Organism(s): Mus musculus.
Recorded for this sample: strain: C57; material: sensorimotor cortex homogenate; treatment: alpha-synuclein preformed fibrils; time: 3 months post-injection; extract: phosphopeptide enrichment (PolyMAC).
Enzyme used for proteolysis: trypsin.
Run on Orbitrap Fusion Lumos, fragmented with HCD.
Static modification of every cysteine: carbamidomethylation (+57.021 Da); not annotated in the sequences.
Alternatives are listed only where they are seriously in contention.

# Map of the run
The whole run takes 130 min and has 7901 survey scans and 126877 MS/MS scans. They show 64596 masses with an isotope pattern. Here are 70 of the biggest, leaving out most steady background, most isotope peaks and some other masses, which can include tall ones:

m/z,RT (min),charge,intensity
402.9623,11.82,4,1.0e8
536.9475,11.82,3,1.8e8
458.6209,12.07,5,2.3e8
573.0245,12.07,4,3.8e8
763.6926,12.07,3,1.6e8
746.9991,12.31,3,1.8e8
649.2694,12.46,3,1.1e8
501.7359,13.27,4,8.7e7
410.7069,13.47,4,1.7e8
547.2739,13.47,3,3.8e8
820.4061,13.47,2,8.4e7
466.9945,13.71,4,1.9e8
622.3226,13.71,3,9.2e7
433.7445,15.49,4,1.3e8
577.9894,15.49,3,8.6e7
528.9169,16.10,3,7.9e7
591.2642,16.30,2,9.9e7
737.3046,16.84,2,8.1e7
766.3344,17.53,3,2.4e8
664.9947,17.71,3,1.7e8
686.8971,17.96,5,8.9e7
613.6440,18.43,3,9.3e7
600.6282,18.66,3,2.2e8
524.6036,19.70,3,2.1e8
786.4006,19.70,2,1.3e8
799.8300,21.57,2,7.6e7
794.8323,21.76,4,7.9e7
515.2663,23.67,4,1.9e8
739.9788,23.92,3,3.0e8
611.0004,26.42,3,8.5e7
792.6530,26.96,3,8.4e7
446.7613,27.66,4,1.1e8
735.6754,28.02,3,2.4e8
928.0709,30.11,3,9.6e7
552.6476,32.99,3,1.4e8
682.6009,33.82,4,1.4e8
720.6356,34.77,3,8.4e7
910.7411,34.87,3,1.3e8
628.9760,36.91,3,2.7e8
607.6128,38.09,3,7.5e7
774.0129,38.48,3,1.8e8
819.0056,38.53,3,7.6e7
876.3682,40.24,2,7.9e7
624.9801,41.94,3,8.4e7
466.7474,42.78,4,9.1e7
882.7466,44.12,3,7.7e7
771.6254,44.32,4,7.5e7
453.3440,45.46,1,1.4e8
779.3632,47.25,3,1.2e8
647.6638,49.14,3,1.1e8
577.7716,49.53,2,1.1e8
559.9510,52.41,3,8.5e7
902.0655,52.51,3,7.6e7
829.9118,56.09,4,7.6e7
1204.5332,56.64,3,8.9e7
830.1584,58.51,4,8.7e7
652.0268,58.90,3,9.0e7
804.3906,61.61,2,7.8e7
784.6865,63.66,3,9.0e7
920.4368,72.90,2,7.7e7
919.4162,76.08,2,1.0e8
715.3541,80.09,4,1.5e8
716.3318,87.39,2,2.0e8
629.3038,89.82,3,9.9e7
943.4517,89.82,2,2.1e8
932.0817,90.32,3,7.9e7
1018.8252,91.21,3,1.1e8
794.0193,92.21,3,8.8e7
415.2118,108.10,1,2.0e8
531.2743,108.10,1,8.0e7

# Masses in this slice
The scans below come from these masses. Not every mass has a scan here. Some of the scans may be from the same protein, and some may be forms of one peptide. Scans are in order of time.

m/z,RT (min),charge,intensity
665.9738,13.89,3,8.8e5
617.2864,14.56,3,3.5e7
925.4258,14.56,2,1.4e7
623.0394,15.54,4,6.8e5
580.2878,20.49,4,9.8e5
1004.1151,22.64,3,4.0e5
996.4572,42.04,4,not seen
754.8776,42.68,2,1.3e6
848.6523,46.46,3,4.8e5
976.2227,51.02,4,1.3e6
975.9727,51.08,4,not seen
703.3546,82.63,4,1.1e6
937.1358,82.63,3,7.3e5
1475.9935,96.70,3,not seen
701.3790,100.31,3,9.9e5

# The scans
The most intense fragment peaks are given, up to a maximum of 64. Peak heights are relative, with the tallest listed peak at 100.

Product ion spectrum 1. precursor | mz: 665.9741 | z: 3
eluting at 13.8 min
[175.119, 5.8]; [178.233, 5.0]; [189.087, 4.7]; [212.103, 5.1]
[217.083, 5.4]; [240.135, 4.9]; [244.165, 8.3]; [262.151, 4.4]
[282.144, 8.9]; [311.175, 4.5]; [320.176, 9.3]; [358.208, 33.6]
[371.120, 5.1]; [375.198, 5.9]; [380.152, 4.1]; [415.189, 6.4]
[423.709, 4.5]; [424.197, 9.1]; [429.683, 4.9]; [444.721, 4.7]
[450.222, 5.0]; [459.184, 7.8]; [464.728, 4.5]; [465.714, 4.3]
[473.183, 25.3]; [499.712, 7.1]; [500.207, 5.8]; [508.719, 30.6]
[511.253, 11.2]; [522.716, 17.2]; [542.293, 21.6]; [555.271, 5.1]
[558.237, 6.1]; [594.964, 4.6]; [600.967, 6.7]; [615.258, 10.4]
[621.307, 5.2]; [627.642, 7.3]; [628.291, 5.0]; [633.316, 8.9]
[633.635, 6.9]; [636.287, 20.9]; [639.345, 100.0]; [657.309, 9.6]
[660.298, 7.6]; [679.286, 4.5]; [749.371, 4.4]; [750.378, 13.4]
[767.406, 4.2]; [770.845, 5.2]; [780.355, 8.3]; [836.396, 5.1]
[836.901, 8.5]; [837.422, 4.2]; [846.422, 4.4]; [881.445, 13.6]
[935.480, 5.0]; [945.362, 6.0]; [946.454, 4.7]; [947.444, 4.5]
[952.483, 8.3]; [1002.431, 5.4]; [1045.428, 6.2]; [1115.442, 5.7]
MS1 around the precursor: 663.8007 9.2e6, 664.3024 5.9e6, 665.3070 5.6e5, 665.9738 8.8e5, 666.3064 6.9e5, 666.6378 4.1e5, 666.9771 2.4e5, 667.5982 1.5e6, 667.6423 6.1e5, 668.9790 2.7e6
Putative peptide: ADHRSS[+79.9663]PNVANQPPSPGGK, 0.80; else ADHRS[+79.9663]SPNVANQPPSPGGK, 0.20
Too few site-determining ions to place the modification firmly.
Protein: Afadin (Afdn, Q9QZQ1)
Peak labels (best match):
internal PN	212.10
internal PPS	282.14
y7-H2O²⁺	311.18
y7²⁺	320.18
y4	358.21
y8-H2O²⁺	375.20
b8-H3PO4²⁺	424.20
b8²⁺	473.18
b9²⁺	522.72
y6	542.29
b10²⁺	558.24
b11²⁺	615.26
precursor-H3PO4³⁺	633.32
b6-H3PO4	636.29
y7	639.35
precursor-NH3³⁺	660.30
b12²⁺	679.29
y8-NH3	750.38
y8	767.41
y16²⁺	836.90
y9	881.45
b8	945.36
b9-H3PO4	946.45
y10	952.48

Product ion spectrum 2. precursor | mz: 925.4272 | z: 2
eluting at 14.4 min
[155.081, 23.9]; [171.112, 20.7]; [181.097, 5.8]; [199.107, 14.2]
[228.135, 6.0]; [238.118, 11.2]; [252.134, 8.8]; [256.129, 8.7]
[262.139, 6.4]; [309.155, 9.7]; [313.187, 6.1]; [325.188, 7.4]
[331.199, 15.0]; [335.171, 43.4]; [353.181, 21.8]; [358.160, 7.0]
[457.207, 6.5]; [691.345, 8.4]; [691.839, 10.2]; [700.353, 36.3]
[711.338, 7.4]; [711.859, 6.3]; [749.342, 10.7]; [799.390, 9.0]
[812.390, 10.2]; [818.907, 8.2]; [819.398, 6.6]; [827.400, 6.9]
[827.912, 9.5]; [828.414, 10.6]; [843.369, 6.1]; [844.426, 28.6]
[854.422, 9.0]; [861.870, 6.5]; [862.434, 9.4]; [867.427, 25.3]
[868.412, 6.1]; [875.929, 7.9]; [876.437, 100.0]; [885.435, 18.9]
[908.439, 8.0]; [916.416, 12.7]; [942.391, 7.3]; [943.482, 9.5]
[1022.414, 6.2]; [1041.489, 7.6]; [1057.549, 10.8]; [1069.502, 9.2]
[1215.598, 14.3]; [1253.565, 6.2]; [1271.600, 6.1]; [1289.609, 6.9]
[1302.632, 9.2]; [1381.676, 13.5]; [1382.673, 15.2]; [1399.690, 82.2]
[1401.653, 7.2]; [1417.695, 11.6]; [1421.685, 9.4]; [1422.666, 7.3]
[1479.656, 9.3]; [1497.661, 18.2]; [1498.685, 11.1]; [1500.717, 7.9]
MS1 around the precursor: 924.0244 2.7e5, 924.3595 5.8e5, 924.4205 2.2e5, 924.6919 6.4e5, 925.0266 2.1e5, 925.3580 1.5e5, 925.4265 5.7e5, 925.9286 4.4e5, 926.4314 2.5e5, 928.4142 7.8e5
Putative peptide: PGPTPSGTNVGSSGRS[+79.9663]PSK, 0.85; else PGPTPSGTNVGSS[+79.9663]GRSPSK, 0.10
Too few site-determining ions to place the modification firmly.
Protein: Protein transport protein Sec61 subunit beta (Sec61b, Q9CQS8)
Peak labels (best match):
b2	155.08
internal PT-CO	171.11
internal PT-H2O	181.10
internal PT	199.11
internal GPT-H2O	238.12
b3	252.13
internal GPT	256.13
y3-H2O	313.19
a4	325.19
y3	331.20
b4-H2O	335.17
b4	353.18
y15-H3PO4²⁺	700.35
b16-H3PO4²⁺	711.34
y15²⁺	749.34
y17-H3PO4²⁺	799.39
y18-H3PO4²⁺	827.91
y18-H3PO4²⁺+i	828.41
b18-H2O²⁺	843.37
y9-H3PO4	844.43
precursor-H3PO4²⁺	876.44
b10	908.44
precursor-H2O²⁺	916.42
y9	942.39
y10-H3PO4	943.48
y10	1041.49
y11-H3PO4	1057.55
y13-H3PO4	1215.60
y14-H3PO4	1302.63
y15-H3PO4	1399.69
b16-H3PO4	1421.69
y15-H2O	1479.66
y15	1497.66
y16-H3PO4	1500.72

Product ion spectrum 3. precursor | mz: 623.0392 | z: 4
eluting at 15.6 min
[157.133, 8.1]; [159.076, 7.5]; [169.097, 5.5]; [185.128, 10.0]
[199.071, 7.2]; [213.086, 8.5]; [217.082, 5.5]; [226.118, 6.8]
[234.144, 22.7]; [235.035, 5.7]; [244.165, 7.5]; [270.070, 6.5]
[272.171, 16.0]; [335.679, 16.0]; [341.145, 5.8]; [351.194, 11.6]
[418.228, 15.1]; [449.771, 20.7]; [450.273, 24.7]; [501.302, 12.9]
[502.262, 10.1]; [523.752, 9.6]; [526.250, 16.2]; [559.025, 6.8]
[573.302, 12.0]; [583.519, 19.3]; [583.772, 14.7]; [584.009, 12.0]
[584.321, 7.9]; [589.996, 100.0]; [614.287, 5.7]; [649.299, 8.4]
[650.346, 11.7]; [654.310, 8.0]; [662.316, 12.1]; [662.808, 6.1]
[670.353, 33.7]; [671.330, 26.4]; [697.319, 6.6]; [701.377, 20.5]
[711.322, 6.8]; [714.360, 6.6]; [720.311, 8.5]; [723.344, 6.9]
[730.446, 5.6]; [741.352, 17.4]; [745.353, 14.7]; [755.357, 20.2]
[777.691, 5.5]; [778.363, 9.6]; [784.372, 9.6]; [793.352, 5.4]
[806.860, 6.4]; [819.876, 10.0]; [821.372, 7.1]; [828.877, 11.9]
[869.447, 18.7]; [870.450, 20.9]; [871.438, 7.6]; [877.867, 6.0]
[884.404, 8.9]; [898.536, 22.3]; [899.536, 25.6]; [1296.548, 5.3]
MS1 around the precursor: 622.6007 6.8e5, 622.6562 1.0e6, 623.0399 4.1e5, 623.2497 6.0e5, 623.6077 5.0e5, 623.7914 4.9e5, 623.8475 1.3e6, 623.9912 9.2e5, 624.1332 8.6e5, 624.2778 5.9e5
Putative peptide: ASPDQNASTHT[+79.9663]PQSSAKPSVPSSK, 0.35; else ASPDQNAS[+79.9663]THTPQSSAKPSVPSSK, 0.30; else ASPDQNAST[+79.9663]HTPQSSAKPSVPSSK, 0.15; else AS[+79.9663]PDQNASTHTPQSSAKPSVPSSK, 0.10
Too few site-determining ions to place the modification firmly.
Protein: Clathrin interactor 1 (Clint1, Q99KN9)
Peak labels (best match):
b2	159.08
y2	234.14
y7²⁺	351.19
y4	418.23
y22⁴⁺	583.52
y22⁴⁺+i	583.77
y13²⁺	650.35
y7	701.38
y22³⁺	777.69

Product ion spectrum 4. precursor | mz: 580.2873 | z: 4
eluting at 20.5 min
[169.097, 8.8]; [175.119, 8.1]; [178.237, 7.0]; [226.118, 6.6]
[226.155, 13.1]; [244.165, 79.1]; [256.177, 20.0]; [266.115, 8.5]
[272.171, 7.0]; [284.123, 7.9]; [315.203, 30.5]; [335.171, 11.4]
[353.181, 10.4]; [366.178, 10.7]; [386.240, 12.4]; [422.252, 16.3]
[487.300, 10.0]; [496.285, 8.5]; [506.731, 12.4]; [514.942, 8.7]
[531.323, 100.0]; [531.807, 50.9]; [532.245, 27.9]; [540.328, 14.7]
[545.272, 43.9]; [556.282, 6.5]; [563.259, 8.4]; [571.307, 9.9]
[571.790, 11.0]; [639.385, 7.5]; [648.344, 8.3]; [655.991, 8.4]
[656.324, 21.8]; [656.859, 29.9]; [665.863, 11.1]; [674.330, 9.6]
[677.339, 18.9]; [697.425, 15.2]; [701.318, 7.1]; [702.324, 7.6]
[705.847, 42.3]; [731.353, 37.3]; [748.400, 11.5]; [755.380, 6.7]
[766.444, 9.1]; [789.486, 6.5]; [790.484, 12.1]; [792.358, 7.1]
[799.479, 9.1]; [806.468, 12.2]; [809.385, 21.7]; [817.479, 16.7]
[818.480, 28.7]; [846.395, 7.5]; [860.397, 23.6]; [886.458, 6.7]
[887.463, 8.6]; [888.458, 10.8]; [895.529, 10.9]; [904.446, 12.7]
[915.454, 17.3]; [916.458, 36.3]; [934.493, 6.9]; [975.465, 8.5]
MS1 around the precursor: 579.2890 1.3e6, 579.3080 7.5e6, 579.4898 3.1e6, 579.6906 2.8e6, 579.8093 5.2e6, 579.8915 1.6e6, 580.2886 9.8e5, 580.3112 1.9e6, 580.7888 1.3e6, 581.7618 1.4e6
Putative peptide: PGPTPSGTNVGSSGRS[+79.9663]PSKAVAAR, 0.50; else PGPTPSGTNVGS[+79.9663]SGRSPSKAVAAR, 0.20; else PGPTPSGTNVGSS[+79.9663]GRSPSKAVAAR, 0.15
Too few site-determining ions to place the modification firmly.
Protein: Protein transport protein Sec61 subunit beta (Sec61b, Q9CQS8)
Peak labels (best match):
y1	175.12
b4-H2O	335.17
b4	353.18
y5	487.30
y20³⁺	655.99
y14-H3PO4²⁺	656.86
y13²⁺	677.34
y14²⁺	705.85
y15²⁺	755.38
b9-NH3	792.36
y8	799.48
b9	809.39
y20-H3PO4²⁺	934.49

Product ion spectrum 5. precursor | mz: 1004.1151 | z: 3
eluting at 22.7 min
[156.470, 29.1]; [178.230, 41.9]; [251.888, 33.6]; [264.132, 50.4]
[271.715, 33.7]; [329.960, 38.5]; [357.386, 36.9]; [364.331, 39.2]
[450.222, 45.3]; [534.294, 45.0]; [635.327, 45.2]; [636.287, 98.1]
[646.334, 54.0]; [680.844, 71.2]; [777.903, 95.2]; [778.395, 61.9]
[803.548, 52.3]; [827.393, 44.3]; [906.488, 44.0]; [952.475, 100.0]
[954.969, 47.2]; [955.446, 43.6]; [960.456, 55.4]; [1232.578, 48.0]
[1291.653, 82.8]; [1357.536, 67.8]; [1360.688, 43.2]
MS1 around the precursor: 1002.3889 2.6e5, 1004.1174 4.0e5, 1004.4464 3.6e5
Putative peptide: ADHRSS[+79.9663]PNVANQPPS[+79.9663]PGGKGPYTSGTAAK picked at isotope +1, 0.70; else ADHRS[+79.9663]SPNVANQPPS[+79.9663]PGGKGPYTSGTAAK picked at isotope +1, 0.15
Too few site-determining ions to place the modification firmly.
Protein: Afadin (Afdn, Q9QZQ1)
Peak labels (best match):
y6	534.29
y7	635.33
b6-H3PO4	636.29
y14²⁺	646.33
y15-H3PO4²⁺	680.84
y17-H3PO4²⁺	777.90
y10	952.48
y14	1291.65
y15-H3PO4	1360.69

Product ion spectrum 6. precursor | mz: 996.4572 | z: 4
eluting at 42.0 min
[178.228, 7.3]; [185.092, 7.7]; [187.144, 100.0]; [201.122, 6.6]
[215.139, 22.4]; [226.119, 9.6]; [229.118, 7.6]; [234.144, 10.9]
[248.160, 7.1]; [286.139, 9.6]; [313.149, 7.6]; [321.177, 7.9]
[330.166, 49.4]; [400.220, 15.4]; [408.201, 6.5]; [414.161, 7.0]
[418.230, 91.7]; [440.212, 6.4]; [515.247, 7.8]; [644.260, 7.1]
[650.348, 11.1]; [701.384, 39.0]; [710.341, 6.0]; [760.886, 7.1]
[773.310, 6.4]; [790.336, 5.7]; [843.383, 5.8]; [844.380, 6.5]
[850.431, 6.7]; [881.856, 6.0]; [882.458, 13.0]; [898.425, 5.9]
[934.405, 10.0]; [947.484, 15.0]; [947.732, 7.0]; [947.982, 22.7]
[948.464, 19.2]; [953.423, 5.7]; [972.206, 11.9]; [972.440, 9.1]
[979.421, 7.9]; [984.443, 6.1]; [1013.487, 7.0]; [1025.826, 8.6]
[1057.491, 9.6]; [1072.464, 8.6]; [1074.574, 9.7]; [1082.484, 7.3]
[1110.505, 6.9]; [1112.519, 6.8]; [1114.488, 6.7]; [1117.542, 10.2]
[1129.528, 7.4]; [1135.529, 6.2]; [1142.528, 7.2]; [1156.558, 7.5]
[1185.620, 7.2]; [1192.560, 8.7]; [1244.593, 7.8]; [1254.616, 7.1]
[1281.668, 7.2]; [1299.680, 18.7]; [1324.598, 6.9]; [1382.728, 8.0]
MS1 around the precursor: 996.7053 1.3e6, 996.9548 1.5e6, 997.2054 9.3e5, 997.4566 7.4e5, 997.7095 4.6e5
Putative peptide: TIDLGAAAHYTGDKAS[+79.9663]PDQNASTHT[+79.9663]PQSSAKPSVPSSK, 0.40; else TIDLGAAAHYTGDKAS[+79.9663]PDQNAS[+79.9663]THTPQSSAKPSVPSSK, 0.10; else TIDLGAAAHYT[+79.9663]GDKAS[+79.9663]PDQNASTHTPQSSAKPSVPSSK, 0.05; else TIDLGAAAHYT[+79.9663]GDKASPDQNASTHT[+79.9663]PQSSAKPSVPSSK, 0.05
Too few site-determining ions to place the modification firmly.
Protein: Clathrin interactor 1 (Clint1, Q99KN9), if the peptide is right
Peak labels (best match):
internal PS	185.09
a2	187.14
internal ID-CO	201.12
b2	215.14
internal PQ	226.12
internal ID	229.12
y2	234.14
internal DLG	286.14
internal PQS	313.15
y3	321.18
b3	330.17
y4-H2O	400.22
y4	418.23
y13²⁺	650.35
y7	701.38
b9	850.43
y11	1074.57
y31³⁺	1114.49
y12-NH3	1185.62
y13-H2O	1281.67
y13	1299.68
y14-H3PO4	1382.73

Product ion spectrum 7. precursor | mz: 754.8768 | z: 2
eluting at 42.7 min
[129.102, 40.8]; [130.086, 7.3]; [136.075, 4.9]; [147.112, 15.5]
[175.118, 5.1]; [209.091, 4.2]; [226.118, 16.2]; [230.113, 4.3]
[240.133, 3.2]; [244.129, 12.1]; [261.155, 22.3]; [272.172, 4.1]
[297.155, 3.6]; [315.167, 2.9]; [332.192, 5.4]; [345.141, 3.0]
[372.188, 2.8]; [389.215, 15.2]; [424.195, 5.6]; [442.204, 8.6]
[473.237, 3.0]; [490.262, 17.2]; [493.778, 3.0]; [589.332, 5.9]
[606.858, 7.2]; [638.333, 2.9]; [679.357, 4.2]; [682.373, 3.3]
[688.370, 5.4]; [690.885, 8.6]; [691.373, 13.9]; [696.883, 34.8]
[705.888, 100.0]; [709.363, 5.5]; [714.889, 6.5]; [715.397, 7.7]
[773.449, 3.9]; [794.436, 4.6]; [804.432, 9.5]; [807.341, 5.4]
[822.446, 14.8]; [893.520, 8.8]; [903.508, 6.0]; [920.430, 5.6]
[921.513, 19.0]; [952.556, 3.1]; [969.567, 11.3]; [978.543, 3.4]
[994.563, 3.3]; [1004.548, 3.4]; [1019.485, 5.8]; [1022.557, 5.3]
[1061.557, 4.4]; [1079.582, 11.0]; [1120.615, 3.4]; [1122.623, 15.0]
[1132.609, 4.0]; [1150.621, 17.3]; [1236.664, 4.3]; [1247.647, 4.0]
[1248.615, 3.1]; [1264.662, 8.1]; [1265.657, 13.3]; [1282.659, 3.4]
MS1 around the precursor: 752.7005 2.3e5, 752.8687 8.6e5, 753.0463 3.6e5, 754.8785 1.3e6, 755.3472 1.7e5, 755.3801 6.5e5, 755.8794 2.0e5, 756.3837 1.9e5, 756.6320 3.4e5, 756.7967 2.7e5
Putative peptide: [+42.0106]-SS[+79.9663]SRPVALVTGANK, 0.70; else [+42.0106]-S[+79.9663]SSRPVALVTGANK, 0.20; else [+42.0106]-SSS[+79.9663]RPVALVTGANK, 0.10
Too few site-determining ions to place the modification firmly.
Protein: Carbonyl reductase [NADPH] 1 (Cbr1, P48758)
Peak labels (best match):
y1-H2O	129.10
y1-NH3	130.09
y1	147.11
internal TGA	230.11
y2-NH3	244.13
y2	261.16
y3-NH3	315.17
y3	332.19
y4-NH3	372.19
y4	389.22
b4-H3PO4	442.20
y5-NH3	473.24
y5	490.26
y6	589.33
y12²⁺	606.86
b6-H3PO4	638.33
precursor-H3PO4²⁺	705.89
b7-H3PO4	709.36
y8	773.45
b7	807.34
b8-H3PO4	822.45
b8	920.43
b9-H3PO4	921.51
y10-NH3	952.56
y10	969.57
b9	1019.49
b10-H3PO4	1022.56
b11-H3PO4	1079.58
b12-H3PO4	1150.62
b12	1248.62
b13-H3PO4	1264.66

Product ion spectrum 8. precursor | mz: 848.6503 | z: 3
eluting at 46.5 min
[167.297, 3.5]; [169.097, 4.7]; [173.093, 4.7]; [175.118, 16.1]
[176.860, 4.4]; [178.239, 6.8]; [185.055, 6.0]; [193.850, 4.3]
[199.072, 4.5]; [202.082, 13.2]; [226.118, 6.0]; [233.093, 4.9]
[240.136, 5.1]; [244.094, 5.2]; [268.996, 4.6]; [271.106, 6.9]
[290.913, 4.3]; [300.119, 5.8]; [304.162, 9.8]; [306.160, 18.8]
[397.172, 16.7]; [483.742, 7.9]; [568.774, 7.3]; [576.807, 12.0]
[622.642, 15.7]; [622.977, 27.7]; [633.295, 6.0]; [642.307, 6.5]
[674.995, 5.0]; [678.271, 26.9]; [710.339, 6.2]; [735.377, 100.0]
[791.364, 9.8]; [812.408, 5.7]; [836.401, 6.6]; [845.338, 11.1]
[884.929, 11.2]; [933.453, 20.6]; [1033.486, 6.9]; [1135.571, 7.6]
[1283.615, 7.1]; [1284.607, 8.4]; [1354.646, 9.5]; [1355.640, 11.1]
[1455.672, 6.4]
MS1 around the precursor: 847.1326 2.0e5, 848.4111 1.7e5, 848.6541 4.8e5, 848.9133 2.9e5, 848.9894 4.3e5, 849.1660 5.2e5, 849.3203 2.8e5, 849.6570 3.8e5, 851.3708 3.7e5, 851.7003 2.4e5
Putative peptide: no peptide assigned

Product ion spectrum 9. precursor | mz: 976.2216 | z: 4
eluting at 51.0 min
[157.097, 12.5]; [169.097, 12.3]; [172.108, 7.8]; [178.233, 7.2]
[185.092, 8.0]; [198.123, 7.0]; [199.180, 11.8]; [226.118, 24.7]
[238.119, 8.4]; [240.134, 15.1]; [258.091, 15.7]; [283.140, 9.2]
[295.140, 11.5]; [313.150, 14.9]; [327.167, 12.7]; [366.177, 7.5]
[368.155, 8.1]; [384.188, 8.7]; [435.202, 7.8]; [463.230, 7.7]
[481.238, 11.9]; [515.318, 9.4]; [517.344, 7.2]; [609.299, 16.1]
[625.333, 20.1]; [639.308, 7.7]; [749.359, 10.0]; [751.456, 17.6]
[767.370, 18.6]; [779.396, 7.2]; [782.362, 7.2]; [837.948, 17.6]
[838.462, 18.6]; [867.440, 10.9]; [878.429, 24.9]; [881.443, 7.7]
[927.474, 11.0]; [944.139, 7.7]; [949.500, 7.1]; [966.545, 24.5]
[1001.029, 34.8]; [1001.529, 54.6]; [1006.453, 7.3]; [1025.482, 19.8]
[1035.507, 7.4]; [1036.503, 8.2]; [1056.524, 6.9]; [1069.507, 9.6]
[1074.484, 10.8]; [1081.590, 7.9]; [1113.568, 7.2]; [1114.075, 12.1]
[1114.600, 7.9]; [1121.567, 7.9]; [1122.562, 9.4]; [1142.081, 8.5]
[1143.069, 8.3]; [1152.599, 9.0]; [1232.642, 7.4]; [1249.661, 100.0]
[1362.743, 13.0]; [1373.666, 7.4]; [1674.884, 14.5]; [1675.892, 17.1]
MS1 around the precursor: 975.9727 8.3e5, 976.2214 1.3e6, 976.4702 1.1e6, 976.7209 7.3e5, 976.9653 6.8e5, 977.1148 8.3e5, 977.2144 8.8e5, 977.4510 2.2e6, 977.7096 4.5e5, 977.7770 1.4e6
Putative peptide: GS[+79.9663]PGSIQGTPCPGTQLGPQPAASPSQLPADQSPHTLRK picked at isotope +1, 0.45; else GSPGS[+79.9663]IQGTPCPGTQLGPQPAASPSQLPADQSPHTLRK picked at isotope +1, 0.25; else GSPGSIQGT[+79.9663]PCPGTQLGPQPAASPSQLPADQSPHTLRK picked at isotope +1, 0.10
Too few site-determining ions to place the modification firmly.
Protein: Rho GTPase-activating protein 44 (Arhgap44, Q5SSM3), if the peptide is right
Peak labels (best match):
internal PAA	240.13
internal GPQ	283.14
internal PSQ-H2O	295.14
internal PSQ	313.15
internal PAAS	327.17
b5-H3PO4	368.16
internal QGTP	384.19
b6-H3PO4	481.24
y4	517.34
b7-H3PO4	609.30
y11²⁺	625.33
y6	751.46
b9-H3PO4	767.37
y15²⁺	837.95
y8	966.55
y19²⁺	1001.03
y19²⁺+i	1001.53
y22²⁺	1142.08
y10	1152.60
y11-NH3	1232.64
y11	1249.66
y12	1362.74
y15	1674.88
y15+i	1675.89

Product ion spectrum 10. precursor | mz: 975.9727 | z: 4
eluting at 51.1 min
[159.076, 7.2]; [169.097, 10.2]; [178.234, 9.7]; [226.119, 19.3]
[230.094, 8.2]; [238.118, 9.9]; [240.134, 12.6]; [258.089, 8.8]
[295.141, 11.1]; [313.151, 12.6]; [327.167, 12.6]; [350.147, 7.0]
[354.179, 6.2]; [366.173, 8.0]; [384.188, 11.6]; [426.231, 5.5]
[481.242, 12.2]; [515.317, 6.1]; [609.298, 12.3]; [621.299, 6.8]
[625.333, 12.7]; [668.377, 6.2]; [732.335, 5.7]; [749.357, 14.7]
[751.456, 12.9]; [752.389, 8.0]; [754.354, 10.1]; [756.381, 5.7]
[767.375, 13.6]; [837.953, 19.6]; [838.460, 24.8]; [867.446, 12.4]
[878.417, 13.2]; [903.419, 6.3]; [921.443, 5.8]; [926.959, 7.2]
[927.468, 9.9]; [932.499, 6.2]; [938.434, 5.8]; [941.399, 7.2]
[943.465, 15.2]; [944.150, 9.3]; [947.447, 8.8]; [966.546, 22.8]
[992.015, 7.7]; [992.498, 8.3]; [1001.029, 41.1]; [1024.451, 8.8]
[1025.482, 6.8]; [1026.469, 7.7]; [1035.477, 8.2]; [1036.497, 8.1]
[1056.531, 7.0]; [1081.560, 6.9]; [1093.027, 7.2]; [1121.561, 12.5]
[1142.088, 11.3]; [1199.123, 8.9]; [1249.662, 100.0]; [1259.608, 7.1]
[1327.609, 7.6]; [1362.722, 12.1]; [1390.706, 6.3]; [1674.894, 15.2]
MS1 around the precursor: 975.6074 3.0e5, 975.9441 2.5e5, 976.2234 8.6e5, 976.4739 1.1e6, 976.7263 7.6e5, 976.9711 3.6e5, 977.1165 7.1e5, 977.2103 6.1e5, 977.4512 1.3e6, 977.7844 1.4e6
Putative peptide: GS[+79.9663]PGSIQGTPCPGTQLGPQPAASPSQLPADQSPHTLRK, 0.50; else GSPGS[+79.9663]IQGTPCPGTQLGPQPAASPSQLPADQSPHTLRK, 0.30; else GSPGSIQGT[+79.9663]PCPGTQLGPQPAASPSQLPADQSPHTLRK, 0.05
Too few site-determining ions to place the modification firmly.
Protein: Rho GTPase-activating protein 44 (Arhgap44, Q5SSM3)
Peak labels (best match):
internal GT	159.08
internal PA	169.10
internal PQ	226.12
internal PC-CO	230.09
internal PAA	240.13
internal PC	258.09
internal PSQ-H2O	295.14
internal PSQ	313.15
internal PAAS	327.17
internal QGTP	384.19
internal PSQL	426.23
b6-H3PO4	481.24
b7-H3PO4	609.30
y11²⁺	625.33
y6	751.46
b9-H3PO4	767.38
y15²⁺	837.95
y15²⁺+i	838.46
y8	966.55
y19-H2O²⁺	992.02
y19-NH3²⁺	992.50
y19²⁺	1001.03
b11-H3PO4	1024.45
y20-NH3²⁺	1056.53
y9	1081.56
y22²⁺	1142.09
y11	1249.66
y12	1362.72
y15	1674.89

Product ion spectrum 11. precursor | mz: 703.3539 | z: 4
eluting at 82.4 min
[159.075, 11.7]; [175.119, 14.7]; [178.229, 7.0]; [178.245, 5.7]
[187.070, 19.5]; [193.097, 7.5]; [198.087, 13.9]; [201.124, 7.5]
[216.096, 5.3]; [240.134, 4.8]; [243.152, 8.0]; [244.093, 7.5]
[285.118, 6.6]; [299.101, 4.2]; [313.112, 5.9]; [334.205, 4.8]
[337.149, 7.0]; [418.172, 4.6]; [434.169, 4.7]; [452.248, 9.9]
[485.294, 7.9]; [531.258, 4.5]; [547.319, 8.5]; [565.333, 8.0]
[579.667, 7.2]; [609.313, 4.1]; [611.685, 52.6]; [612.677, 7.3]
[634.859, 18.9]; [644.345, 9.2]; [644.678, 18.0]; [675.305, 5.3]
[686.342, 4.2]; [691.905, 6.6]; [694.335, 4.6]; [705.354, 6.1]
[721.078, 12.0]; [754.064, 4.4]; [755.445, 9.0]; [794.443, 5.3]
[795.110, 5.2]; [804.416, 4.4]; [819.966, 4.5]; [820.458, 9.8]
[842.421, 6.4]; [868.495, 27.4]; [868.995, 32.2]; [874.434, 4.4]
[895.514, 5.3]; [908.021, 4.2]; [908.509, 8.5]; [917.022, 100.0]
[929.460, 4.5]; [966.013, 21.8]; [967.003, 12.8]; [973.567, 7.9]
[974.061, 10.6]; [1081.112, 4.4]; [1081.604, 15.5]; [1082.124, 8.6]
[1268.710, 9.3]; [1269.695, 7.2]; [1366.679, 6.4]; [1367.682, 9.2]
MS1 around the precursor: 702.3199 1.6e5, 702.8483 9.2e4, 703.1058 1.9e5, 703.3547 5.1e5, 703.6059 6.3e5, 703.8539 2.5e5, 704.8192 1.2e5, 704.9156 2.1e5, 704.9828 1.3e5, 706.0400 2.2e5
Putative peptide: ADGSGYGSALPPEKLPYLVELS[+79.9663]PGRR picked at isotope +1, 0.80
Protein: Afadin (Afdn, Q9QZQ1), if the peptide is right
Peak labels:
a2	159.08
y1	175.12
b2	187.07
a3	216.10
y4²⁺	243.15
b3	244.09
b4-H2O	313.11
y6-H3PO4²⁺	334.21
internal PPEK	452.25
y4	485.29
internal PPEKL	565.33
y11-H3PO4²⁺	634.86
y16³⁺	644.35
y16³⁺+i	644.68
y13-H3PO4²⁺	755.45
y14-H3PO4²⁺	819.97
y15-H3PO4²⁺	868.50
y15-H3PO4²⁺+i	869.00
y8-H3PO4	895.51
y16-H3PO4²⁺	917.02
y16²⁺	966.01
y17-H3PO4²⁺	973.57
y17-H3PO4²⁺+i	974.06
y20-H3PO4²⁺	1081.11
y11-H3PO4	1268.71
y11	1366.68
y11+i	1367.68

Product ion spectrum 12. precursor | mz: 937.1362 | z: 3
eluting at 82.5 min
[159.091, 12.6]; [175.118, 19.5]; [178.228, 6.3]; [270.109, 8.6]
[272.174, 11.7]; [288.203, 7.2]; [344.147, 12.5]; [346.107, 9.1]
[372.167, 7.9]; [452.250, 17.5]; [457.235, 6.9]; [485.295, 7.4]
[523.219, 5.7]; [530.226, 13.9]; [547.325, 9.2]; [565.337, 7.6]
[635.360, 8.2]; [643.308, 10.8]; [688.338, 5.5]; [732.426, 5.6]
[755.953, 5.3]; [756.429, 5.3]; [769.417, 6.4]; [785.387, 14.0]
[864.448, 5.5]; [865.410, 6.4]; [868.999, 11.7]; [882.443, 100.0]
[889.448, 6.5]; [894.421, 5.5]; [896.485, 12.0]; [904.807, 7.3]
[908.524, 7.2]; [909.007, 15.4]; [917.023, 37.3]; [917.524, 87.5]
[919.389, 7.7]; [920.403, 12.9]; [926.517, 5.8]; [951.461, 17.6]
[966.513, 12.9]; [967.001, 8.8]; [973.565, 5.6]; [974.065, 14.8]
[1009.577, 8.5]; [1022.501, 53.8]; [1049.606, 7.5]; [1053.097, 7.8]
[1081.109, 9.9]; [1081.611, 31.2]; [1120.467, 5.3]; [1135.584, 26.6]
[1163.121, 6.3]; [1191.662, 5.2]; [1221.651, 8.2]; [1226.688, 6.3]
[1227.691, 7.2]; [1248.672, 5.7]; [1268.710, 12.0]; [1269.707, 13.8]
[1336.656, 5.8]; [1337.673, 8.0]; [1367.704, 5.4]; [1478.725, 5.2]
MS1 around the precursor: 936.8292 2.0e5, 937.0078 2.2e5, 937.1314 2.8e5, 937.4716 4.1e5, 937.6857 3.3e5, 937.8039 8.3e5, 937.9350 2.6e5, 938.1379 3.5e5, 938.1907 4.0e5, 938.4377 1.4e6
Putative peptide: ADGSGYGSALPPEKLPYLVELS[+79.9663]PGRR, 0.90
Protein: Afadin (Afdn, Q9QZQ1)
Peak labels:
y1	175.12
y4	485.30
y7	894.42
y16-H3PO4²⁺	917.02
y17-H3PO4²⁺	973.57
y20-H3PO4²⁺	1081.11
y11-H3PO4	1268.71
y11-H3PO4+i	1269.71

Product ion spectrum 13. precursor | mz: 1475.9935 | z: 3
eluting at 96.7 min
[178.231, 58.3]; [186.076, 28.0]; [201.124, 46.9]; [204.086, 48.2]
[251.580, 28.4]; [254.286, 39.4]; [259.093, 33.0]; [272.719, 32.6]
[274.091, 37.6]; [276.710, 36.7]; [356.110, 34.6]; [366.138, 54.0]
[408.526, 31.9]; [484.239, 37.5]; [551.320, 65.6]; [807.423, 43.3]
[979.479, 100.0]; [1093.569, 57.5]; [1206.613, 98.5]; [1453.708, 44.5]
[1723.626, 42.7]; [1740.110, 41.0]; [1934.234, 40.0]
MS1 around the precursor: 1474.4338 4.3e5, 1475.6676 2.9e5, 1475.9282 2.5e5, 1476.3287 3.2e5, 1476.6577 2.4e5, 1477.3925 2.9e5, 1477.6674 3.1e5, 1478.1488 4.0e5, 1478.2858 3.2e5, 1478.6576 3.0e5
Putative peptide: T[+79.9663]ASIKPEVALLDTQDMENMSDDDGWEFVNLGDQQSFGIK picked at isotope +2, 0.25; else TAS[+79.9663]IKPEVALLDTQDMENMSDDDGWEFVNLGDQQSFGIK picked at isotope +2, 0.10; else TASIKPEVALLDTQDMENMS[+79.9663]DDDGWEFVNLGDQQSFGIK picked at isotope +2, 0.10; else TASIKPEVALLDT[+79.9663]QDMENMSDDDGWEFVNLGDQQSFGIK picked at isotope +2, 0.10
Too few site-determining ions to place the modification firmly.
Protein: Importin-5 (Ipo5, Q8BKC5), if the peptide is right
Peak labels (best match):
y5	551.32
y7	807.42
y9	979.48
y11	1206.61

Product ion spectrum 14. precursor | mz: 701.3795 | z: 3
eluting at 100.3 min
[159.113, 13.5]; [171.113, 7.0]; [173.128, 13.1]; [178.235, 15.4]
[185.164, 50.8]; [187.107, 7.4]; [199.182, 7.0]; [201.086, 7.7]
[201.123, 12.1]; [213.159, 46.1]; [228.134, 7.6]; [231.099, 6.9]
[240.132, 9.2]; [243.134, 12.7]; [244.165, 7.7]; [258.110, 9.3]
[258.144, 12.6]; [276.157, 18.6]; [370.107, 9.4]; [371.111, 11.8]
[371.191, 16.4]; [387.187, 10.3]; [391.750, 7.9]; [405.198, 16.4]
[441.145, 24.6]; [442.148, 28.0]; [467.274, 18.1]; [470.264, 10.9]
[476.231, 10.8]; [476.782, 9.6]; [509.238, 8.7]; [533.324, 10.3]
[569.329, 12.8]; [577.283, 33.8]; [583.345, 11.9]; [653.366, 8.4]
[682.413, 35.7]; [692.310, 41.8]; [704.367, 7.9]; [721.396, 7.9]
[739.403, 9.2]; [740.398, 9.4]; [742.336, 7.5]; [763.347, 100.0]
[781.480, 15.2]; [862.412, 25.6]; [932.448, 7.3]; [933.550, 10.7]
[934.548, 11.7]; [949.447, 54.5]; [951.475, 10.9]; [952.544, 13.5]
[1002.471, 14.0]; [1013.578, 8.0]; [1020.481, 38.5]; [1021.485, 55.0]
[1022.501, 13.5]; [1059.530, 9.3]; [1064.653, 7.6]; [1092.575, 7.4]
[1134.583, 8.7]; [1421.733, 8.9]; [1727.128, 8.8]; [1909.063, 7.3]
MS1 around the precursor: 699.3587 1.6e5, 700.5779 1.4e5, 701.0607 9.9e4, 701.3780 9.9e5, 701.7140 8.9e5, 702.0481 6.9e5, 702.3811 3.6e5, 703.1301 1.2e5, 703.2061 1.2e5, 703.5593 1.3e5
Putative peptide: LVLEQVVTSIASVADTAEEK, 0.99
Protein: Importin-5 (Ipo5, Q8BKC5)
Peak labels:
internal SV-CO	159.11
internal VA	171.11
internal VT-CO	173.13
a2	185.16
internal SV	187.11
internal AE	201.09
internal VT	201.12
b2	213.16
internal QV	228.13
internal LE	243.13
internal EQ	258.11
y2-H2O	258.14
y2	276.16
internal LEQ	371.19
y3-H2O	387.19
y3	405.20
internal VLEQ	470.26
y4	476.23
y5	577.28
b5	583.35
b6	682.41
y6	692.31
y7	763.35
b7	781.48
y8	862.41
y9	949.45
y10-H2O	1002.47
y10	1020.48

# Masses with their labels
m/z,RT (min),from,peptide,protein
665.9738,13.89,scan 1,ADHRSS[+79.9663]PNVANQPPSPGGK (site uncertain),Afdn
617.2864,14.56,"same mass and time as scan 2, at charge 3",PGPTPSGTNVGSSGRS[+79.9663]PSK (site uncertain),Sec61b
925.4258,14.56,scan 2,PGPTPSGTNVGSSGRS[+79.9663]PSK (site uncertain),Sec61b
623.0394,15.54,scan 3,ASPDQNASTHT[+79.9663]PQSSAKPSVPSSK (site uncertain),Clint1
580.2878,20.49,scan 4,PGPTPSGTNVGSSGRS[+79.9663]PSKAVAAR (site uncertain),Sec61b
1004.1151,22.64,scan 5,ADHRSS[+79.9663]PNVANQPPS[+79.9663]PGGKGPYTSGTAAK picked at isotope +1 (site uncertain),Afdn
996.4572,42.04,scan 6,TIDLGAAAHYTGDKAS[+79.9663]PDQNASTHT[+79.9663]PQSSAKPSVPSSK (only a guess),"Clint1, if the peptide is right"
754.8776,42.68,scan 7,[+42.0106]-SS[+79.9663]SRPVALVTGANK (site uncertain),Cbr1
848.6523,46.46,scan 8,unlabelled,-
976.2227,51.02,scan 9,GS[+79.9663]PGSIQGTPCPGTQLGPQPAASPSQLPADQSPHTLRK picked at isotope +1 (only a guess),"Arhgap44, if the peptide is right"
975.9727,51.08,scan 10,GS[+79.9663]PGSIQGTPCPGTQLGPQPAASPSQLPADQSPHTLRK (site uncertain),Arhgap44
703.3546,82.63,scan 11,ADGSGYGSALPPEKLPYLVELS[+79.9663]PGRR picked at isotope +1 (uncertain),"Afdn, if the peptide is right"
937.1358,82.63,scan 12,ADGSGYGSALPPEKLPYLVELS[+79.9663]PGRR,Afdn
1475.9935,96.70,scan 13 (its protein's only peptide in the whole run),T[+79.9663]ASIKPEVALLDTQDMENMSDDDGWEFVNLGDQQSFGIK picked at isotope +2 (only a guess),"Ipo5, if the peptide is right (rests on one peptide)"
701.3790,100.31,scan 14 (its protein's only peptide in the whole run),LVLEQVVTSIASVADTAEEK,Ipo5 (rests on one peptide)

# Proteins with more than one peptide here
- Scans 1, 5 and 12: 3 peptides of Afadin (Afdn, Q9QZQ1). These scans cover residues 370-395 and 1168-1196 of its 1820 residues. Scan 11 may belong here too.
- Scans 2 and 4: 2 peptides of Protein transport protein Sec61 subunit beta (Sec61b, Q9CQS8). These scans cover residues 2-25 of its 96 residues.